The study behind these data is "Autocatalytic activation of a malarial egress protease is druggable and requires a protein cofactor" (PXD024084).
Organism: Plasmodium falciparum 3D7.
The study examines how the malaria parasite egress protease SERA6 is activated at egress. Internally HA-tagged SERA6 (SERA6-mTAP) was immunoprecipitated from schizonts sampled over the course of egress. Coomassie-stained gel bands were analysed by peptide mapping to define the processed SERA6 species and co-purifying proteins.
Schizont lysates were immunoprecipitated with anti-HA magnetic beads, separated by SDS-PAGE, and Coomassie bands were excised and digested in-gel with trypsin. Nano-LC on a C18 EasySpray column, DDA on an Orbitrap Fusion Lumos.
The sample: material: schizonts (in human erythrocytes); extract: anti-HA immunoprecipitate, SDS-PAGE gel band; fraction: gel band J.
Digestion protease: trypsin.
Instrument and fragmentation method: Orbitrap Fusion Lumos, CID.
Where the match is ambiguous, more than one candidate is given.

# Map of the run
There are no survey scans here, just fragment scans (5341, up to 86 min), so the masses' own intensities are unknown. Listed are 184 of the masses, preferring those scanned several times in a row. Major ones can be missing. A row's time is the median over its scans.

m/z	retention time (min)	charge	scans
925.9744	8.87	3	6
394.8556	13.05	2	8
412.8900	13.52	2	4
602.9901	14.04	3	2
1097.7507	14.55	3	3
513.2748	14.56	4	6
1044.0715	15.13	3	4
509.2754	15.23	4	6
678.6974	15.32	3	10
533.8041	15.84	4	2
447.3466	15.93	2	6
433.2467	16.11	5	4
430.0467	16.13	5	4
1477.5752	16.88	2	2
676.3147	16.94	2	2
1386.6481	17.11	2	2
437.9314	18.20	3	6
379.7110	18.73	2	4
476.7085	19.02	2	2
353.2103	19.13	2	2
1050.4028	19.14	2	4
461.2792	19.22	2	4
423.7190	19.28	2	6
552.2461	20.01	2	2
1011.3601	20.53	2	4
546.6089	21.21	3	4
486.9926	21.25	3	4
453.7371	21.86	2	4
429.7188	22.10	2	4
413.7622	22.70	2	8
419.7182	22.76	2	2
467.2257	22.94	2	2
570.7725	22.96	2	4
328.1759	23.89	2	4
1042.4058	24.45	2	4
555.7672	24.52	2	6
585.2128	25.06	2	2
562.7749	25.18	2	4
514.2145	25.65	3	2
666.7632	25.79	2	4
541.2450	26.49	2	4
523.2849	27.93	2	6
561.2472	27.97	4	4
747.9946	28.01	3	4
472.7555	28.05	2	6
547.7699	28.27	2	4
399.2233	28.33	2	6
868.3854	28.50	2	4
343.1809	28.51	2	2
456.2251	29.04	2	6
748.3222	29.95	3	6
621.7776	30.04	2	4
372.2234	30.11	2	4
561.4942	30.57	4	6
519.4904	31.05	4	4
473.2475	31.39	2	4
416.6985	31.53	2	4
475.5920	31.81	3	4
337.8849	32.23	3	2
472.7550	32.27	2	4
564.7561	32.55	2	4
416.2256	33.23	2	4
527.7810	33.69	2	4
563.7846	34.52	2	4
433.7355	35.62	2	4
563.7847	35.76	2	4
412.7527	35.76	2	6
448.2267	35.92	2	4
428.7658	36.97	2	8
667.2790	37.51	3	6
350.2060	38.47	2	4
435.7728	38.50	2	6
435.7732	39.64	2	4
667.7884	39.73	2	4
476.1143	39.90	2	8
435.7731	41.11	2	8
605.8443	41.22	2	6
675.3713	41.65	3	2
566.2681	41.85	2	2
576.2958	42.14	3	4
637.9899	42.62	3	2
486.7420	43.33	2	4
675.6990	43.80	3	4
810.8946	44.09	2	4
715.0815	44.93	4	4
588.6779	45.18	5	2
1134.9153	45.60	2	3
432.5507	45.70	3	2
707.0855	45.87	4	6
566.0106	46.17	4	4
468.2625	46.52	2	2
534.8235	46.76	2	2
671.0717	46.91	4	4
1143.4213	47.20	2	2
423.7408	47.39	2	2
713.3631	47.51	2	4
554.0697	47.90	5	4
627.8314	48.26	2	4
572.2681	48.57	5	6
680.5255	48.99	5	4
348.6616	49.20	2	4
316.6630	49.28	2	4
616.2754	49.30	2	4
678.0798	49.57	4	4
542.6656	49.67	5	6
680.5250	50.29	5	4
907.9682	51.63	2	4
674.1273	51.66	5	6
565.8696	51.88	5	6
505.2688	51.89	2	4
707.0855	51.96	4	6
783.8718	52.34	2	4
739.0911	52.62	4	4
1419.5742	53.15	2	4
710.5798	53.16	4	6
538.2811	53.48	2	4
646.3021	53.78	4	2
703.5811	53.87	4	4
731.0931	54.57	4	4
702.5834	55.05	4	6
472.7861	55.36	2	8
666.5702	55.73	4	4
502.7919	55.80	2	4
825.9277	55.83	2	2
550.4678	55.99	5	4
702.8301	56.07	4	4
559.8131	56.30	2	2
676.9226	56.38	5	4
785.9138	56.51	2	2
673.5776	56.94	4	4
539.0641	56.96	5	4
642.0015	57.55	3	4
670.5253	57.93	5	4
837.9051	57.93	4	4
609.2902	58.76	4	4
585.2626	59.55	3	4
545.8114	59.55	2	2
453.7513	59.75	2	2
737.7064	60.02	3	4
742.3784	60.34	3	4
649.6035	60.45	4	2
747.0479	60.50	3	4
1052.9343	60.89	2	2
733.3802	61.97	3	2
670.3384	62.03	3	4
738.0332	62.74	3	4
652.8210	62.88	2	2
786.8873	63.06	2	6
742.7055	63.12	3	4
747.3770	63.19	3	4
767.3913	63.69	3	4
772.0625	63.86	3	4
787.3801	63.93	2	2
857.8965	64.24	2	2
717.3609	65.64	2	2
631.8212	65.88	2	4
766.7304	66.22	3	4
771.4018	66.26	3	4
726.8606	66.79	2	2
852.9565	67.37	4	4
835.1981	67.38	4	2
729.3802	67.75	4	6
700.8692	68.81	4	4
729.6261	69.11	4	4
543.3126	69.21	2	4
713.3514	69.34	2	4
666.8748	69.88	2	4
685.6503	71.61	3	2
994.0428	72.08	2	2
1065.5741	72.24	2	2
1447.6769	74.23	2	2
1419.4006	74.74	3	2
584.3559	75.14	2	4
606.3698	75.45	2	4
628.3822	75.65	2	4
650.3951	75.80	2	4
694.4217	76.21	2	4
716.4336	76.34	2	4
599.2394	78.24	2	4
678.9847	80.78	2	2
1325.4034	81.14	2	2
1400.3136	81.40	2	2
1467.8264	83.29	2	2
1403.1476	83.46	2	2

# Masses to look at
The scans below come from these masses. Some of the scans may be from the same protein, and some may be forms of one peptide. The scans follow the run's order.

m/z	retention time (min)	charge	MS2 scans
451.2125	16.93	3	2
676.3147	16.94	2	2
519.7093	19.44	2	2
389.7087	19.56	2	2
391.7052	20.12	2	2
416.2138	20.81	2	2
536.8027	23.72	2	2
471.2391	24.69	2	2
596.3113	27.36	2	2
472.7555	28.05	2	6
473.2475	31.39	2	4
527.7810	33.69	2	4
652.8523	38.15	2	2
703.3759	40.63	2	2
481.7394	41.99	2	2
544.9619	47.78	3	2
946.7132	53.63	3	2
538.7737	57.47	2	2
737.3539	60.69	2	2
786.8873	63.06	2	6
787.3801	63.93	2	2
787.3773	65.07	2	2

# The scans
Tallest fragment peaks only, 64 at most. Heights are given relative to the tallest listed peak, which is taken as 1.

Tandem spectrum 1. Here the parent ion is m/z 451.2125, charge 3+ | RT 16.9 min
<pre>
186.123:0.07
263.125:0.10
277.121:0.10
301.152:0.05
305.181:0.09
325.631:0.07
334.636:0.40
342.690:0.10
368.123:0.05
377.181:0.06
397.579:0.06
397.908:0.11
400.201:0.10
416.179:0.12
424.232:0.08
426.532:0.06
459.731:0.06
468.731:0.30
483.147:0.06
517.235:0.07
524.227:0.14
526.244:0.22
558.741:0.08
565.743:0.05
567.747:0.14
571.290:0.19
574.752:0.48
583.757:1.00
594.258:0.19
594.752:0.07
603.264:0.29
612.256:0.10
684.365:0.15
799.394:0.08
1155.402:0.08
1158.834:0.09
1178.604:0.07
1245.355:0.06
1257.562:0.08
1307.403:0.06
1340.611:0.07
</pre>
Candidate: GKDDHDLEHSAK, probability 0.99
Peak annotations:
583.757 → y10++
574.752 → y10-H2O++
334.636 → b6++
468.731 → y8++
603.264 → b11++
526.244 → y9++
571.290 → y5+
594.258 → b11-H2O++
684.365 → y6+
524.227 → b9++
567.747 → b10++
416.179 → b4+
400.201 → y7++
342.690 → y6++
277.121 → b5++
305.181 → y3+
558.741 → b10-H2O++
424.232 → y4-H2O+
799.394 → y7+
517.235 → y9-H2O++
325.631 → b6-H2O++
186.123 → b2+
594.752 → b11-NH3++
483.147 → internal DDHD
459.731 → y8-H2O++
301.152 → b3+
368.123 → internal DDH

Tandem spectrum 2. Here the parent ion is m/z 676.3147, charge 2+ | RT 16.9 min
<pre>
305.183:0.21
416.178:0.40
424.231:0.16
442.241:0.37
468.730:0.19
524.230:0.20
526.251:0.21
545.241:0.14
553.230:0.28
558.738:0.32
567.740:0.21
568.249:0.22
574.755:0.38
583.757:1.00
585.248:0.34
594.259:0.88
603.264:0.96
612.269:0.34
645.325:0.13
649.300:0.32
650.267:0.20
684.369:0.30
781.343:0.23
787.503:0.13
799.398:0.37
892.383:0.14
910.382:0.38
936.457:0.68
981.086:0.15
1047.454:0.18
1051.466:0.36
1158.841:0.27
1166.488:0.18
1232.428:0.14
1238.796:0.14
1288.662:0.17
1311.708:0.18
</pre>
Same neutral mass as scan 1, in a different charge state and at about the same time. Recurring here: scan 1's b10++, b11++, y3+, y6+, y7+, y8++, y9++ and y10++.
Candidate: GKDDHDLEHSAK, probability 0.99
Peak annotations:
583.757 → y10++
603.264 → b11++
594.259 → b11-H2O++
936.457 → y8+
416.178 → b4+
910.382 → b8+
574.755 → y10-H2O++
442.241 → y4+
799.398 → y7+
1051.466 → y9+
558.738 → b10-H2O++
684.369 → y6+
553.230 → b5+
781.343 → b7+
567.740 → b10++
305.183 → y3+
526.251 → y9++
524.230 → b9++
468.730 → y8++
1166.488 → y10+
1047.454 → b9+
424.231 → y4-H2O+
892.383 → b8-H2O+

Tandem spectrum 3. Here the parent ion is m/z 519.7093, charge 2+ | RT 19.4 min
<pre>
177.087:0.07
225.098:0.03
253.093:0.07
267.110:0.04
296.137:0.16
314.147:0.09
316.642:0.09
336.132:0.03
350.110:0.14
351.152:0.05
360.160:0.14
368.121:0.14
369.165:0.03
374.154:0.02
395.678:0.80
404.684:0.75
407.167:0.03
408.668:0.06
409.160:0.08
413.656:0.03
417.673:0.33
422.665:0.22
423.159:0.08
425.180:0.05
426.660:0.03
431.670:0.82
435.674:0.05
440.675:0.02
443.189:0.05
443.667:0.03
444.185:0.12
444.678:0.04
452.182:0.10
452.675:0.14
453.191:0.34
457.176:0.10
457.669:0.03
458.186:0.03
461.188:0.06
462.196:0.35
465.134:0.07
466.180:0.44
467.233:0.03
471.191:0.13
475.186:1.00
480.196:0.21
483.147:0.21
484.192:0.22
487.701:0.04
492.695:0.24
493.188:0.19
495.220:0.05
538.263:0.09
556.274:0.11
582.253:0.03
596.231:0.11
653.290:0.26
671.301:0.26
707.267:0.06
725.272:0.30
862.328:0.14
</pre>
Candidate: DDHDLEHSA, probability 0.99
Peak annotations:
475.186 → b8++
431.670 → b7++
395.678 → y7-H2O++
404.684 → y7++
466.180 → b8-H2O++
462.196 → y8++
453.191 → y8-H2O++
725.272 → b6+
671.301 → y6+
653.290 → y6-H2O+
422.665 → b7-H2O++
483.147 → b4+
296.137 → y3-H2O+
350.110 → b3-H2O+
862.328 → b7+
368.121 → b3+
596.231 → b5+
556.274 → y5+
314.147 → y3+
538.263 → y5-H2O+
253.093 → internal DH
465.134 → b4-H2O+
177.087 → y2+
707.267 → b6-H2O+
495.220 → internal HDLE
425.180 → y4-H2O+
443.189 → y4+
267.110 → internal EH
225.098 → internal HS

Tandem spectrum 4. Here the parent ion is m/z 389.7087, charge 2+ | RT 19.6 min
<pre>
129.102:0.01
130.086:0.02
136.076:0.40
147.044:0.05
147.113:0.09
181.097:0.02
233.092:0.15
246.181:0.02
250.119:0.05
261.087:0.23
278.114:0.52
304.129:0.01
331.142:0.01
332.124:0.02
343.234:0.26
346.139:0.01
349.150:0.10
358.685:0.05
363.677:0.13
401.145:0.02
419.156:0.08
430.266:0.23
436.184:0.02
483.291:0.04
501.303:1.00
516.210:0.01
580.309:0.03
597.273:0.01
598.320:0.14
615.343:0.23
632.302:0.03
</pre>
Candidate: YNASPVK, probability 0.99
Peak annotations:
501.303 → y5+
278.114 → b2+
136.076 → immonium Y
343.234 → y3+
430.266 → y4+
615.343 → y6+
261.087 → b2-NH3+
598.320 → y6-NH3+
349.150 → b3+
147.113 → y1+
419.156 → b4-NH3+
250.119 → a2+
483.291 → y5-H2O+
632.302 → b6+
130.086 → y1-NH3+
436.184 → b4+
332.124 → b3-NH3+
246.181 → y2+
129.102 → y1-H2O+
516.210 → b5-NH3+
331.142 → b3-H2O+

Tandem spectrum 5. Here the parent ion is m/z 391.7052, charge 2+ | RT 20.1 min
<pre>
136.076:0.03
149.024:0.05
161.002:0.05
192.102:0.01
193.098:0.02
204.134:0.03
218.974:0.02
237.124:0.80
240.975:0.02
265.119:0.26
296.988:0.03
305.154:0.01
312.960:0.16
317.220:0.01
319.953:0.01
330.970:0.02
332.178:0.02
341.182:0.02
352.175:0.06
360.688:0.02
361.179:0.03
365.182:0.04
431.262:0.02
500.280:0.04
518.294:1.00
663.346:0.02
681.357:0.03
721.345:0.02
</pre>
Candidate: TYSNLGK, probability 0.99
Peak annotations:
518.294 → y5+
237.124 → a2+
265.119 → b2+
500.280 → y5-H2O+
681.357 → y6+
204.134 → y2+
136.076 → immonium Y
332.178 → y6-H2O++
663.346 → y6-H2O+
341.182 → y6++
431.262 → y4+
317.220 → y3+

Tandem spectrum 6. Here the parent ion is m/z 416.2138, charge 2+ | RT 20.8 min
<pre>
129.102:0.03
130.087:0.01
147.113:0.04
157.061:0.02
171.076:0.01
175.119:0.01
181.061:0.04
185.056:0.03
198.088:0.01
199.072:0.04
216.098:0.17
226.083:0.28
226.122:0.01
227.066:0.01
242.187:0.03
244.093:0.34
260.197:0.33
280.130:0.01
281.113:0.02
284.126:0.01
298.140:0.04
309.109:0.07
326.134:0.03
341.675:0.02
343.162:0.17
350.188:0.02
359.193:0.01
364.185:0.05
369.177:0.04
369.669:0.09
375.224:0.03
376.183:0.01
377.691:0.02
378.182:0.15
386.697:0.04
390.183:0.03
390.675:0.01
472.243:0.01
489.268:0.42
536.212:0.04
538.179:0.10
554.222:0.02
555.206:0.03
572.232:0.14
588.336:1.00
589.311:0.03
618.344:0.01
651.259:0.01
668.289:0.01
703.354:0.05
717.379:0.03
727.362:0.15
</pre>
Candidate: NEVNDLK, probability 0.99
Peak annotations:
588.336 → y5+
489.268 → y4+
244.093 → b2+
260.197 → y2+
226.083 → b2-H2O+
216.098 → a2+
343.162 → b3+
572.232 → b5+
147.113 → y1+
555.206 → b5-NH3+
375.224 → y3+
129.102 → y1-H2O+
242.187 → y2-H2O+
326.134 → b3-NH3+
717.379 → y6+
350.188 → y6-H2O++
554.222 → b5-H2O+
227.066 → b2-NH3+
472.243 → y4-NH3+
668.289 → b6-NH3+
130.087 → y1-NH3+
359.193 → y6++

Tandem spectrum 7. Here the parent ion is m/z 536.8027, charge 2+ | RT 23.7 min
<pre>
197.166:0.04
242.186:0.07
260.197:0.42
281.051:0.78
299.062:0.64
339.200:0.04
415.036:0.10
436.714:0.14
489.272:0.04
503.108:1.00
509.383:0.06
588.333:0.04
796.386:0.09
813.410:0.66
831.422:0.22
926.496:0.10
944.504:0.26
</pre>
Relative to scan 6, the neutral mass is about 241.18 Da heavier. Shared peaks include that scan's y2+, y4+ and y5+. Shifted by that mass: that scan's b5+ to 813.410 (b7+ here).
Candidate: KLNEVNDLK, probability 0.99
Peak annotations:
813.410 → b7+
260.197 → y2+
944.504 → y8+
831.422 → y7+
926.496 → b8+
796.386 → b7-NH3+
242.186 → b2+
588.333 → y5+
489.272 → y4+
339.200 → b3-NH3+

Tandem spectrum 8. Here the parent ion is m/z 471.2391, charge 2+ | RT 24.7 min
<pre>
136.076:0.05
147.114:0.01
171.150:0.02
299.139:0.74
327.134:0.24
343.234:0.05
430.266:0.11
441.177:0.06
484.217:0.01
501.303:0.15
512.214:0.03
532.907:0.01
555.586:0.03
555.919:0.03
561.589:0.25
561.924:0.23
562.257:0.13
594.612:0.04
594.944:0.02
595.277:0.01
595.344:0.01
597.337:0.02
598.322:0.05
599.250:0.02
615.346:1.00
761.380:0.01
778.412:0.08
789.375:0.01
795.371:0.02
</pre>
Compared with scan 4, the neutral mass is about 163.06 Da heavier. The peaks in common include scan 4's y1+, y3+, y4+, y5+ and y6+. Shifted by that mass: scan 4's b2+ to 441.177 (b3+ here), b3+ to 512.214 (b4+ here), b4+ to 599.250 (b5+ here), b6+ to 795.371 (b7+ here).
Candidate: YYNASPVK, probability 0.99
Peak annotations:
615.346 → y6+
299.139 → a2+
327.134 → b2+
501.303 → y5+
430.266 → y4+
778.412 → y7+
441.177 → b3+
343.234 → y3+
598.322 → y6-NH3+
136.076 → immonium Y
512.214 → b4+
597.337 → y6-H2O+
599.250 → b5+
795.371 → b7+
147.114 → y1+
484.217 → a4+
761.380 → y7-NH3+

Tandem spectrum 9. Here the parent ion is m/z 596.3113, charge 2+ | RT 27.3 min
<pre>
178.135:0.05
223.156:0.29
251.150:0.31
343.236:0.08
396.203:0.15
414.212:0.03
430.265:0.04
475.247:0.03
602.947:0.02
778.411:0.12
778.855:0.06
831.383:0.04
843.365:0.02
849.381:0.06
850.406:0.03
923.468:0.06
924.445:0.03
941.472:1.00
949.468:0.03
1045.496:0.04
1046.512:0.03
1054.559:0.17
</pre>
Compared with scan 8, the neutral mass is about 250.14 Da heavier. Recurring here: that scan's y3+, y4+ and y7+. Moved by the same mass: scan 8's b5+ to 849.381 (b7+ here), b7+ to 1045.496 (b9+ here).
Candidate: HIYYNASPVK, probability 0.99
Peak annotations:
941.472 → y8+
251.150 → b2+
223.156 → a2+
1054.559 → y9+
396.203 → b3-H2O+
778.411 → y7+
343.236 → y3+
849.381 → b7+
923.468 → y8-H2O+
831.383 → b7-H2O+
430.265 → y4+
1045.496 → b9+
414.212 → b3+
924.445 → y8-NH3+

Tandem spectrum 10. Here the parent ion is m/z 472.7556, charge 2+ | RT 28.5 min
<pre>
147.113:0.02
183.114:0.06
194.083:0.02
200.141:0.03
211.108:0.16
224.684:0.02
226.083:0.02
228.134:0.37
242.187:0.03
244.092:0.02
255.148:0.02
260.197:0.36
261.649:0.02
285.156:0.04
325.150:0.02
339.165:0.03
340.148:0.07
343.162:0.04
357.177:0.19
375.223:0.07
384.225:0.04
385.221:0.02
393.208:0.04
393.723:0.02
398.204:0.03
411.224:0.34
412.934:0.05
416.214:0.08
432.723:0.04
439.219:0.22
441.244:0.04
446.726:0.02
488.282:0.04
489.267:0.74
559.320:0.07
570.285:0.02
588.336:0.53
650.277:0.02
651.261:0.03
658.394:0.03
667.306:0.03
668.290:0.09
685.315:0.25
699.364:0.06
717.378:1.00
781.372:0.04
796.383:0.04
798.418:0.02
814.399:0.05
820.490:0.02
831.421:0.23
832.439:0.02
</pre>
Compared with scan 6, this peptide measures about 113.08 Da heavier. Recurring here: that scan's y1+, y2+, y3+, y4+, y5+ and y6+. Moved by the same mass: that scan's b2+ to 357.177 (b3+ here), b5+ to 685.315 (b6+ here).
Candidate: LNEVNDLK, probability 0.99
Peak annotations:
717.378 → y6+
489.267 → y4+
588.336 → y5+
228.134 → b2+
260.197 → y2+
685.315 → b6+
831.421 → y7+
439.219 → b4-NH3+
357.177 → b3+
211.108 → b2-NH3+
668.290 → b6-NH3+
416.214 → y7++
375.223 → y3+
340.148 → b3-NH3+
699.364 → y6-H2O+
814.399 → y7-NH3+
343.162 → internal NEV
781.372 → b7-NH3+
667.306 → b6-H2O+
242.187 → y2-H2O+
200.141 → a2+
339.165 → b3-H2O+
244.092 → internal NE
226.083 → internal NE-H2O
147.113 → y1+
570.285 → b5+
325.150 → internal NEV-H2O

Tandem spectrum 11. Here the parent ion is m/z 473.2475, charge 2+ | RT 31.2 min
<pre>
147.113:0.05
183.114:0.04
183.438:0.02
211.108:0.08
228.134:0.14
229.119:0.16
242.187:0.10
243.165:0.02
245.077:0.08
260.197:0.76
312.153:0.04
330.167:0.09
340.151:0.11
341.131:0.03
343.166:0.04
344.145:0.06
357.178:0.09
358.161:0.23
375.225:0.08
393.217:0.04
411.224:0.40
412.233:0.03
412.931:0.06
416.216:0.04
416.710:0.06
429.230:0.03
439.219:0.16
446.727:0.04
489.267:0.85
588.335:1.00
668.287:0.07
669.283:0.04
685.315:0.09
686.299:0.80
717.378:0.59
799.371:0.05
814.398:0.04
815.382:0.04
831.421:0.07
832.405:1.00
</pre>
Compared with scan 10, this peptide measures about 0.98 Da heavier. The peaks in common include scan 10's y1+, y2+, y3+, y4+, y5+ and y6+. Moved by the same mass, divided by the ion's charge: that scan's b2+ to 229.119, b3+ to 358.161, b6+ to 686.299, y7+ to 832.405, y7++ to 416.710.
Candidate: LN[Deamidated]EVNDLK, probability 0.99
Peak annotations:
832.405 → y7+
588.335 → y5+
489.267 → y4+
686.299 → b6+
260.197 → y2+
717.378 → y6+
358.161 → b3+
439.219 → b4-H2O+
229.119 → b2+
340.151 → b3-H2O+
242.187 → y2-H2O+
330.167 → a3+
375.225 → y3+
245.077 → internal N[Deamidated]E
211.108 → b2-H2O+
668.287 → b6-H2O+
344.145 → internal N[Deamidated]EV
416.710 → y7++
147.113 → y1+
815.382 → y7-NH3+
814.398 → y7-H2O+
341.131 → b3-NH3+

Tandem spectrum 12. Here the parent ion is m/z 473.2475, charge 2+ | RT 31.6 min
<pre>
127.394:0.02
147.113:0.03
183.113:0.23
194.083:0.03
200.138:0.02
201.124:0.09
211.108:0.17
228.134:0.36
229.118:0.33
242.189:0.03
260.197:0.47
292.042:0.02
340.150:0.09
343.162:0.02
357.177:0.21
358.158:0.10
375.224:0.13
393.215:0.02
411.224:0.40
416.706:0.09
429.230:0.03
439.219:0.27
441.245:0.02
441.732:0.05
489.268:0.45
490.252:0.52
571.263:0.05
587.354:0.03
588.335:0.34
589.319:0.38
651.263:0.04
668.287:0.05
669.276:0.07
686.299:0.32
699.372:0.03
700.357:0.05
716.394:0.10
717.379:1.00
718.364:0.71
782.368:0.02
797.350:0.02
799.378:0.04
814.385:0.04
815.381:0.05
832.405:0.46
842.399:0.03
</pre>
The same precursor as scan 11 and at about the same time. A modification may sit on another residue here, which would move the fragments between the two sites. Shared peaks include that scan's b6+, y1+, y2+, y3+, y7+ and y7++.
Candidate: LNEVN[Deamidated]DLK, probability 0.95
Peak annotations:
718.364 → y6+
490.252 → y4+
260.197 → y2+
832.405 → y7+
589.319 → y5+
228.134 → b2+
229.118 → internal EV
686.299 → b6+
439.219 → b4-NH3+
357.177 → b3+
211.108 → b2-NH3+
375.224 → y3+
340.150 → b3-NH3+
201.124 → internal EV-CO
416.706 → y7++
669.276 → b6-NH3+
668.287 → b6-H2O+
815.381 → y7-NH3+
700.357 → y6-H2O+
799.378 → b7+
147.113 → y1+
242.189 → y2-H2O+
200.138 → a2+
343.162 → internal NEV

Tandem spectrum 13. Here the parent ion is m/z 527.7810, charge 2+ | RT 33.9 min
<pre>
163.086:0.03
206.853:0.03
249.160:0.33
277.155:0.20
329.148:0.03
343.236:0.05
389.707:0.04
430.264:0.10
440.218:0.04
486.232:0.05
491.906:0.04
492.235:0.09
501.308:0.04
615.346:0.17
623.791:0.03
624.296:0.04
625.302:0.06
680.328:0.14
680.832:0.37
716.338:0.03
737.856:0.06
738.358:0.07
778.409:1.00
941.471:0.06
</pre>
Relative to scan 8, the neutral mass is about 113.08 Da heavier. The peaks in common include that scan's y3+, y4+, y5+, y6+ and y7+. Shifted by that mass: that scan's b2+ to 440.218 (b3+ here), b4+ to 625.302 (b5+ here).
Candidate: IYYNASPVK, probability 0.99
Peak annotations:
778.409 → y7+
249.160 → a2+
277.155 → b2+
615.346 → y6+
430.264 → y4+
941.471 → y8+
625.302 → b5+
343.236 → y3+
501.308 → y5+
440.218 → b3+
389.707 → y7++

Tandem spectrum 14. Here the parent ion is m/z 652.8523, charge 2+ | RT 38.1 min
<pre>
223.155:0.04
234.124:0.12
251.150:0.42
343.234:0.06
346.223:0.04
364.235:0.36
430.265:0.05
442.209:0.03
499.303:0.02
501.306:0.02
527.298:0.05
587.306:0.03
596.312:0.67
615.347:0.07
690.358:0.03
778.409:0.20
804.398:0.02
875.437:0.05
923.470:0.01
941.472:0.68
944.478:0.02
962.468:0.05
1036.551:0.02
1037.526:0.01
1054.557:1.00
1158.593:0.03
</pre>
Against scan 9, the neutral mass is about 113.08 Da heavier. The peaks in common include that scan's y3+, y4+, y7+, y8+ and y9+. Shifted by that mass: scan 9's b2+ to 364.235 (b3+ here), b3+ to 527.298 (b4+ here), b7+ to 962.468 (b8+ here), b9+ to 1158.593 (b10+ here).
Candidate: IHIYYNASPVK, probability 0.99
Peak annotations:
1054.557 → y9+
941.472 → y8+
596.312 → y10++
251.150 → b2+
364.235 → b3+
778.409 → y7+
615.347 → y6+
343.234 → y3+
527.298 → b4+
962.468 → b8+
875.437 → b7+
430.265 → y4+
346.223 → b3-H2O+
223.155 → a2+
690.358 → b5+
1158.593 → b10+
587.306 → y10-H2O++
804.398 → b6+
501.306 → y5+
1036.551 → y9-H2O+
499.303 → a4+
923.470 → y8-H2O+
1037.526 → y9-NH3+

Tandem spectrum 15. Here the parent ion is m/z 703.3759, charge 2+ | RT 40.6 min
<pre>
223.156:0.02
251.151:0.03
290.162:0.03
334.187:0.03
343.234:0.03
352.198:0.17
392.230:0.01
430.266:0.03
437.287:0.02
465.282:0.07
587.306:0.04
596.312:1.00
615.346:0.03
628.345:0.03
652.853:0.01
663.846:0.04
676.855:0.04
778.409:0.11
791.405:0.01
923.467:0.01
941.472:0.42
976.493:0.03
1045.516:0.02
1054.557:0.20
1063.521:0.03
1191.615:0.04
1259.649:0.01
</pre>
Relative to scan 14, this peptide measures about 101.05 Da heavier. Shared peaks include that scan's y3+, y4+, y6+, y7+, y8+, y9+ and y10++. Moved by the same mass: scan 14's b2+ to 352.198 (b3+ here), b3+ to 465.282 (b4+ here), b4+ to 628.345 (b5+ here), b5+ to 791.405 (b6+ here), b7+ to 976.493 (b8+ here).
Candidate: TIHIYYNASPVK, probability 0.99
Peak annotations:
596.312 → y10++
941.472 → y8+
1054.557 → y9+
352.198 → b3+
778.409 → y7+
465.282 → b4+
1191.615 → y10+
587.306 → y10-H2O++
615.346 → y6+
628.345 → b5+
251.151 → internal IH
334.187 → b3-H2O+
343.234 → y3+
430.266 → y4+
976.493 → b8+
1063.521 → b9+
223.156 → internal IH-CO
1045.516 → b9-H2O+
437.287 → a4+
652.853 → y11++
791.405 → b6+
923.467 → y8-H2O+
1259.649 → b11+

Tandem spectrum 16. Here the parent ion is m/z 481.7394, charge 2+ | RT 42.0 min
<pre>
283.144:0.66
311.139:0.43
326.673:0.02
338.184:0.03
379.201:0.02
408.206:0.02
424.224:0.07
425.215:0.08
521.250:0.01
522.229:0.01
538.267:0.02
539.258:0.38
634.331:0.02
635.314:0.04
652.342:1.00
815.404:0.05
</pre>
Candidate: FYINSYR, probability 0.99
Peak annotations:
652.342 → y5+
283.144 → a2+
311.139 → b2+
539.258 → y4+
425.215 → y3+
424.224 → b3+
815.404 → y6+
635.314 → y5-NH3+
338.184 → y2+
408.206 → y6++
538.267 → b4+
326.673 → y5++
634.331 → y5-H2O+
522.229 → y4-NH3+
521.250 → y4-H2O+

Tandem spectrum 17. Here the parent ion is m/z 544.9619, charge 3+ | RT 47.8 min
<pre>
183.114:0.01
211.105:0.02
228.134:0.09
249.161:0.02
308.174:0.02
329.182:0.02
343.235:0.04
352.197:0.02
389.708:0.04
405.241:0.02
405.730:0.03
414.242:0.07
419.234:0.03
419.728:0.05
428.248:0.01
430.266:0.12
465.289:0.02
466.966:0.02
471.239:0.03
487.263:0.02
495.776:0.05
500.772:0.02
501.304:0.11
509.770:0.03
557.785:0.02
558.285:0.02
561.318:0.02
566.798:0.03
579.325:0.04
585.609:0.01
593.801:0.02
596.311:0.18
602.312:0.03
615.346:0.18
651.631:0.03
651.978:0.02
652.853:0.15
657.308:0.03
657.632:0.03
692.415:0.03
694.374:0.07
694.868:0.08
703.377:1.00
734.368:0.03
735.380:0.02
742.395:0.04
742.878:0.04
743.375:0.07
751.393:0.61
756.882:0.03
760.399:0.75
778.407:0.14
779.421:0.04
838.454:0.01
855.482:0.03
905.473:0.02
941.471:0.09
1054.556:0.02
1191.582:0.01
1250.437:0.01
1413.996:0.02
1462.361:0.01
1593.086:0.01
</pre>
Relative to scan 15, this peptide measures about 227.13 Da heavier. Recurring here: scan 15's y3+, y4+, y6+, y7+, y8+, y9+, y10++ and y11++. Moved by the same mass: that scan's b3+ to 579.325 (b5+ here), b4+ to 692.415 (b6+ here).
Candidate: INTIHIYYNASPVK, probability 0.99
Peak annotations:
703.377 → y12++
760.399 → y13++
751.393 → y13-H2O++
615.346 → y6+
596.311 → y10++
652.853 → y11++
778.407 → y7+
430.266 → y4+
501.304 → y5+
941.471 → y8+
228.134 → b2+
694.868 → y12-NH3++
694.374 → y12-H2O++
419.728 → b7-NH3++
389.708 → y7++
343.235 → y3+
579.325 → b5+
471.239 → y8++
419.234 → b7-H2O++
692.415 → b6+
602.312 → b10++
509.770 → b8++
566.798 → b9++
558.285 → b9-NH3++
1054.556 → y9+
352.197 → internal TIH
329.182 → b3+
211.105 → b2-NH3+
593.801 → b10-NH3++
308.174 → y6++
561.318 → b5-H2O+
735.380 → b13-NH3++
557.785 → b9-H2O++
838.454 → b7-NH3+

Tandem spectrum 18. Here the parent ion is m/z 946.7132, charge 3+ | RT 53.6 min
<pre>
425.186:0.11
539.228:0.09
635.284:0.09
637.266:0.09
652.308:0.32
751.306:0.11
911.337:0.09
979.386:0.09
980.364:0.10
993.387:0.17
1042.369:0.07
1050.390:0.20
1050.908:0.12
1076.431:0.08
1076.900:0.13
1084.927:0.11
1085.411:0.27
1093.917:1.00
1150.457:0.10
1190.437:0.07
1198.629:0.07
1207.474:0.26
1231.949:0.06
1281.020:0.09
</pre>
Candidate: NFYNISNEN[Deamidated]GDNTFNNNNNNM[Oxidation]DNK, probability 0.60; alternatively NFYNISNENGDN[Deamidated]TFNNNNNNM[Oxidation]DNK, probability 0.15; alternatively NFYNISN[Deamidated]ENGDNTFNNNNNNM[Oxidation]DNK, probability 0.10
Peak annotations (top candidate):
1093.917 → y19++
652.308 → b5+
1085.411 → y19-NH3++
1207.474 → y10+
1050.390 → y18++
993.387 → y17++
425.186 → b3+
1084.927 → y19-H2O++
751.306 → y6+
1150.457 → y20++
979.386 → y8+
539.228 → b4+
635.284 → b5-NH3+
637.266 → y5+
1190.437 → y10-NH3+

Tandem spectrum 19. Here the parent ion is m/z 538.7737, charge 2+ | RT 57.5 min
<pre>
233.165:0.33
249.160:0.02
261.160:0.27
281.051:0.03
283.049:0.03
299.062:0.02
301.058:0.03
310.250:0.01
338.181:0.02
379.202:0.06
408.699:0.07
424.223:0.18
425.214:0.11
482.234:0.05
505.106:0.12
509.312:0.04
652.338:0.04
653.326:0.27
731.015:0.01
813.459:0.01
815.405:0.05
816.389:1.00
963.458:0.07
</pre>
Compared with scan 16, the neutral mass is about 114.07 Da heavier. Recurring here: scan 16's y2+ and y3+. Shifted by that mass: scan 16's b4+ to 652.338 (b5+ here), y4+ to 653.326 (y5+ here).
Candidate: IFYIN[Deamidated]SYR, probability 0.98
Peak annotations:
816.389 → y6+
233.165 → a2+
261.160 → b2+
653.326 → y5+
424.223 → b3+
425.214 → y3+
408.699 → y6++
963.458 → y7+
482.234 → y7++
652.338 → b5+
338.181 → y2+

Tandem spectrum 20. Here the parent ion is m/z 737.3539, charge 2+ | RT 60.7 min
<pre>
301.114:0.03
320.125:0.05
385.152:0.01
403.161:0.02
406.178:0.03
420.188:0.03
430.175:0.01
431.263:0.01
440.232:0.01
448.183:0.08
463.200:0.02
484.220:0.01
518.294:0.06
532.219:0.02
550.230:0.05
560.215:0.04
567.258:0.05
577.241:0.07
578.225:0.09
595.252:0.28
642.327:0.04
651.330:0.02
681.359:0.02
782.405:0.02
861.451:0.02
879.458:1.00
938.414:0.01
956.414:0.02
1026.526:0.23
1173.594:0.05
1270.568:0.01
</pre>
Compared with scan 5, this peptide measures about 691.30 Da heavier. Shared peaks include scan 5's y4+, y5+ and y6+. Shifted by that mass: scan 5's b2+ to 956.414 (b8+ here).
Candidate: GDQFFPTYSNLGK, probability 0.99
Peak annotations:
879.458 → y8+
595.252 → b5+
1026.526 → y9+
578.225 → b5-NH3+
448.183 → b4+
577.241 → b5-H2O+
518.294 → y5+
1173.594 → y10+
567.258 → a5+
642.327 → y11-H2O++
420.188 → a4+
301.114 → b3+
956.414 → b8+
651.330 → y11++
681.359 → y6+
861.451 → y8-H2O+
782.405 → y7+
1270.568 → b11+
431.263 → y4+
430.175 → b4-H2O+
440.232 → y8++

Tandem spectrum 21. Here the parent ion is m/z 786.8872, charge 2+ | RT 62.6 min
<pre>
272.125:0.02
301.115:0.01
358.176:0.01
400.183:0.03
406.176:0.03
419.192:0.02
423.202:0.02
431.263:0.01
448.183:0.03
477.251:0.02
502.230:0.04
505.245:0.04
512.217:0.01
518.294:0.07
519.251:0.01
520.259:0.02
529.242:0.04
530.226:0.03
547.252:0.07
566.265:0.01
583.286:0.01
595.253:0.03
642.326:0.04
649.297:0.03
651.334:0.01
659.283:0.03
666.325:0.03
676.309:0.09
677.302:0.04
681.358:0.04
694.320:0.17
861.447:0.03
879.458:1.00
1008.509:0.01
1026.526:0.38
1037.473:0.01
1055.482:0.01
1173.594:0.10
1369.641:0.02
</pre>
Compared with scan 20, the neutral mass is about 99.07 Da heavier. Shared peaks include that scan's y4+, y5+, y6+, y8+, y9+, y10+ and y11++. Moved by the same mass: scan 20's b3+ to 400.183 (b4+ here), b4+ to 547.252 (b5+ here), b5+ to 694.320 (b6+ here), b8+ to 1055.482 (b9+ here), b11+ to 1369.641 (b12+ here).
Candidate: VGDQFFPTYSNLGK, probability 0.99
Peak annotations:
879.458 → y8+
1026.526 → y9+
694.320 → b6+
1173.594 → y10+
676.309 → b6-H2O+
547.252 → b5+
518.294 → y5+
642.326 → y11-H2O++
681.358 → y6+
529.242 → b5-H2O+
400.183 → b4+
448.183 → internal GDQF
530.226 → b5-NH3+
666.325 → a6+
861.447 → y8-H2O+
272.125 → b3+
1369.641 → b12+
423.202 → internal QFF
520.259 → internal QFFP
1055.482 → b9+
431.263 → y4+
1008.509 → y9-H2O+
651.334 → y11++
1037.473 → b9-H2O+
301.115 → internal GDQ

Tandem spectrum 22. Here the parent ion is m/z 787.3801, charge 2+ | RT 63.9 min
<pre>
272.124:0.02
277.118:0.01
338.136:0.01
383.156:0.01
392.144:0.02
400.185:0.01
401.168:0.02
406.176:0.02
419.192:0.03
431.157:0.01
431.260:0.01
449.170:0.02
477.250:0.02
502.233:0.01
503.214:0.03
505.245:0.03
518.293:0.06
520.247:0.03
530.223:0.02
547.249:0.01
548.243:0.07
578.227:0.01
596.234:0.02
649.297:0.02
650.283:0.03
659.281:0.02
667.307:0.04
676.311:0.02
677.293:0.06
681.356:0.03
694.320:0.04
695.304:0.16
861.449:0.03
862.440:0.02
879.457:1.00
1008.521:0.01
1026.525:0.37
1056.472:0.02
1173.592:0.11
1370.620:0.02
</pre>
Compared with scan 21, the neutral mass is about 0.99 Da heavier. The peaks in common include that scan's b3+, y4+, y5+, y6+, y8+, y9+ and y10+. Moved by the same mass: that scan's b4+ to 401.168, b6+ to 695.304, b9+ to 1056.472, b12+ to 1370.620.
Candidate: VGDQ[Deamidated]FFPTYSNLGK, probability 0.98
Peak annotations:
879.457 → y8+
1026.525 → y9+
695.304 → b6+
1173.592 → y10+
677.293 → b6-H2O+
518.293 → y5+
667.307 → a6+
681.356 → y6+
861.449 → y8-H2O+
530.223 → b5-H2O+
449.170 → internal GDQ[Deamidated]F
401.168 → b4+
1056.472 → b9+
392.144 → internal DQ[Deamidated]F
272.124 → b3+
1370.620 → b12+
383.156 → b4-H2O+
431.260 → y4+
277.118 → internal Q[Deamidated]F
1008.521 → y9-H2O+

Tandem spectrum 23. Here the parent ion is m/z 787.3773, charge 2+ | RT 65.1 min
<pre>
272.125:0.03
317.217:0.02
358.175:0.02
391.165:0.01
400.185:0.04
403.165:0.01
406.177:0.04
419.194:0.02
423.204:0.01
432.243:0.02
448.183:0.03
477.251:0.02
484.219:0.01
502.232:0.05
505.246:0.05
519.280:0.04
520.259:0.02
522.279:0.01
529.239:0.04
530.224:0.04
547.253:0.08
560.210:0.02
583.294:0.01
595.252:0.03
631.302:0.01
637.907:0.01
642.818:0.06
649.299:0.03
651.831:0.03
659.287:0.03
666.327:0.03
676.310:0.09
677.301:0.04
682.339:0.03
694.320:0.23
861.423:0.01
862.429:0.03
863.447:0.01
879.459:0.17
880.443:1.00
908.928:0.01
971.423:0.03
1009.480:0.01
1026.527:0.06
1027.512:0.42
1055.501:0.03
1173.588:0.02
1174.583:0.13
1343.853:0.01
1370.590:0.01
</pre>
Against scan 21, this peptide measures about 0.98 Da heavier. The peaks in common include scan 21's b3+, b4+, b5+, b6+ and b9+. Shifted by that mass: scan 21's y4+ to 432.243, y5+ to 519.280, y6+ to 682.339, y8+ to 880.443, y9+ to 1027.512.
Candidate: VGDQFFPTYSN[Deamidated]LGK, probability 0.98
Peak annotations:
880.443 → y8+
1027.512 → y9+
694.320 → b6+
1174.583 → y10+
676.310 → b6-H2O+
547.253 → b5+
642.818 → y11-H2O++
505.246 → y9-H2O++
677.301 → b6-NH3+
519.280 → y5+
400.185 → b4+
529.239 → b5-H2O+
530.224 → b5-NH3+
682.339 → y6+
448.183 → internal GDQF
272.125 → b3+
862.429 → y8-H2O+
666.327 → a6+
1055.501 → b9+
651.831 → y11++
432.243 → y4+
317.217 → y3+
520.259 → internal QFFP
391.165 → internal DQF
423.204 → internal QFF

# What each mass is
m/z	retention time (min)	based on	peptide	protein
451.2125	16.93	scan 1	GKDDHDLEHSAK	Merozoite surface protein MSA180 (Q8IJQ4)
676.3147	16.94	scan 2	GKDDHDLEHSAK	Merozoite surface protein MSA180 (Q8IJQ4)
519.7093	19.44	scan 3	DDHDLEHSA	Merozoite surface protein MSA180 (Q8IJQ4)
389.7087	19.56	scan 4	YNASPVK	Merozoite surface protein MSA180 (Q8IJQ4)
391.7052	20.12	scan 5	TYSNLGK	Merozoite surface protein MSA180 (Q8IJQ4)
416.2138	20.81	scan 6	NEVNDLK	Merozoite surface protein MSA180 (Q8IJQ4)
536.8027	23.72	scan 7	KLNEVNDLK	Merozoite surface protein MSA180 (Q8IJQ4)
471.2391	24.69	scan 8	YYNASPVK	Merozoite surface protein MSA180 (Q8IJQ4)
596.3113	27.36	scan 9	HIYYNASPVK	Merozoite surface protein MSA180 (Q8IJQ4)
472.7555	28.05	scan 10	LNEVNDLK	Merozoite surface protein MSA180 (Q8IJQ4)
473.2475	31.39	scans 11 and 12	LN[Deamidated]EVNDLK	Merozoite surface protein MSA180 (Q8IJQ4)
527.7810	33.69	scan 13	IYYNASPVK	Merozoite surface protein MSA180 (Q8IJQ4)
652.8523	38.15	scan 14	IHIYYNASPVK	Merozoite surface protein MSA180 (Q8IJQ4)
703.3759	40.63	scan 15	TIHIYYNASPVK	Merozoite surface protein MSA180 (Q8IJQ4)
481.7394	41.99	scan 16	FYINSYR	Merozoite surface protein MSA180 (Q8IJQ4)
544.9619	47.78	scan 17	INTIHIYYNASPVK	Merozoite surface protein MSA180 (Q8IJQ4)
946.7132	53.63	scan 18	NFYNISNEN[Deamidated]GDNTFNNNNNNM[Oxidation]DNK (uncertain)	Merozoite surface protein MSA180 (Q8IJQ4), if the peptide is right
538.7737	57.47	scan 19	IFYIN[Deamidated]SYR	Merozoite surface protein MSA180 (Q8IJQ4)
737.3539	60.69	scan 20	GDQFFPTYSNLGK	Merozoite surface protein MSA180 (Q8IJQ4)
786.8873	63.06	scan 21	VGDQFFPTYSNLGK	Merozoite surface protein MSA180 (Q8IJQ4)
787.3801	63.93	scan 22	VGDQ[Deamidated]FFPTYSNLGK	Merozoite surface protein MSA180 (Q8IJQ4)
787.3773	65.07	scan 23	VGDQFFPTYSN[Deamidated]LGK	Merozoite surface protein MSA180 (Q8IJQ4)

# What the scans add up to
- Scans 1, 2, 3, 4, 5, 6, 7, 8, 9, 10, 11, 12, 13, 14, 15, 16, 17, 19, 20, 21, 22 and 23: 17 peptides of Merozoite surface protein MSA180 (PF3D7_1014100, Q8IJQ4). These scans cover residues 743-764 and 775-806 of its 1455 residues. Scan 18 may belong here too.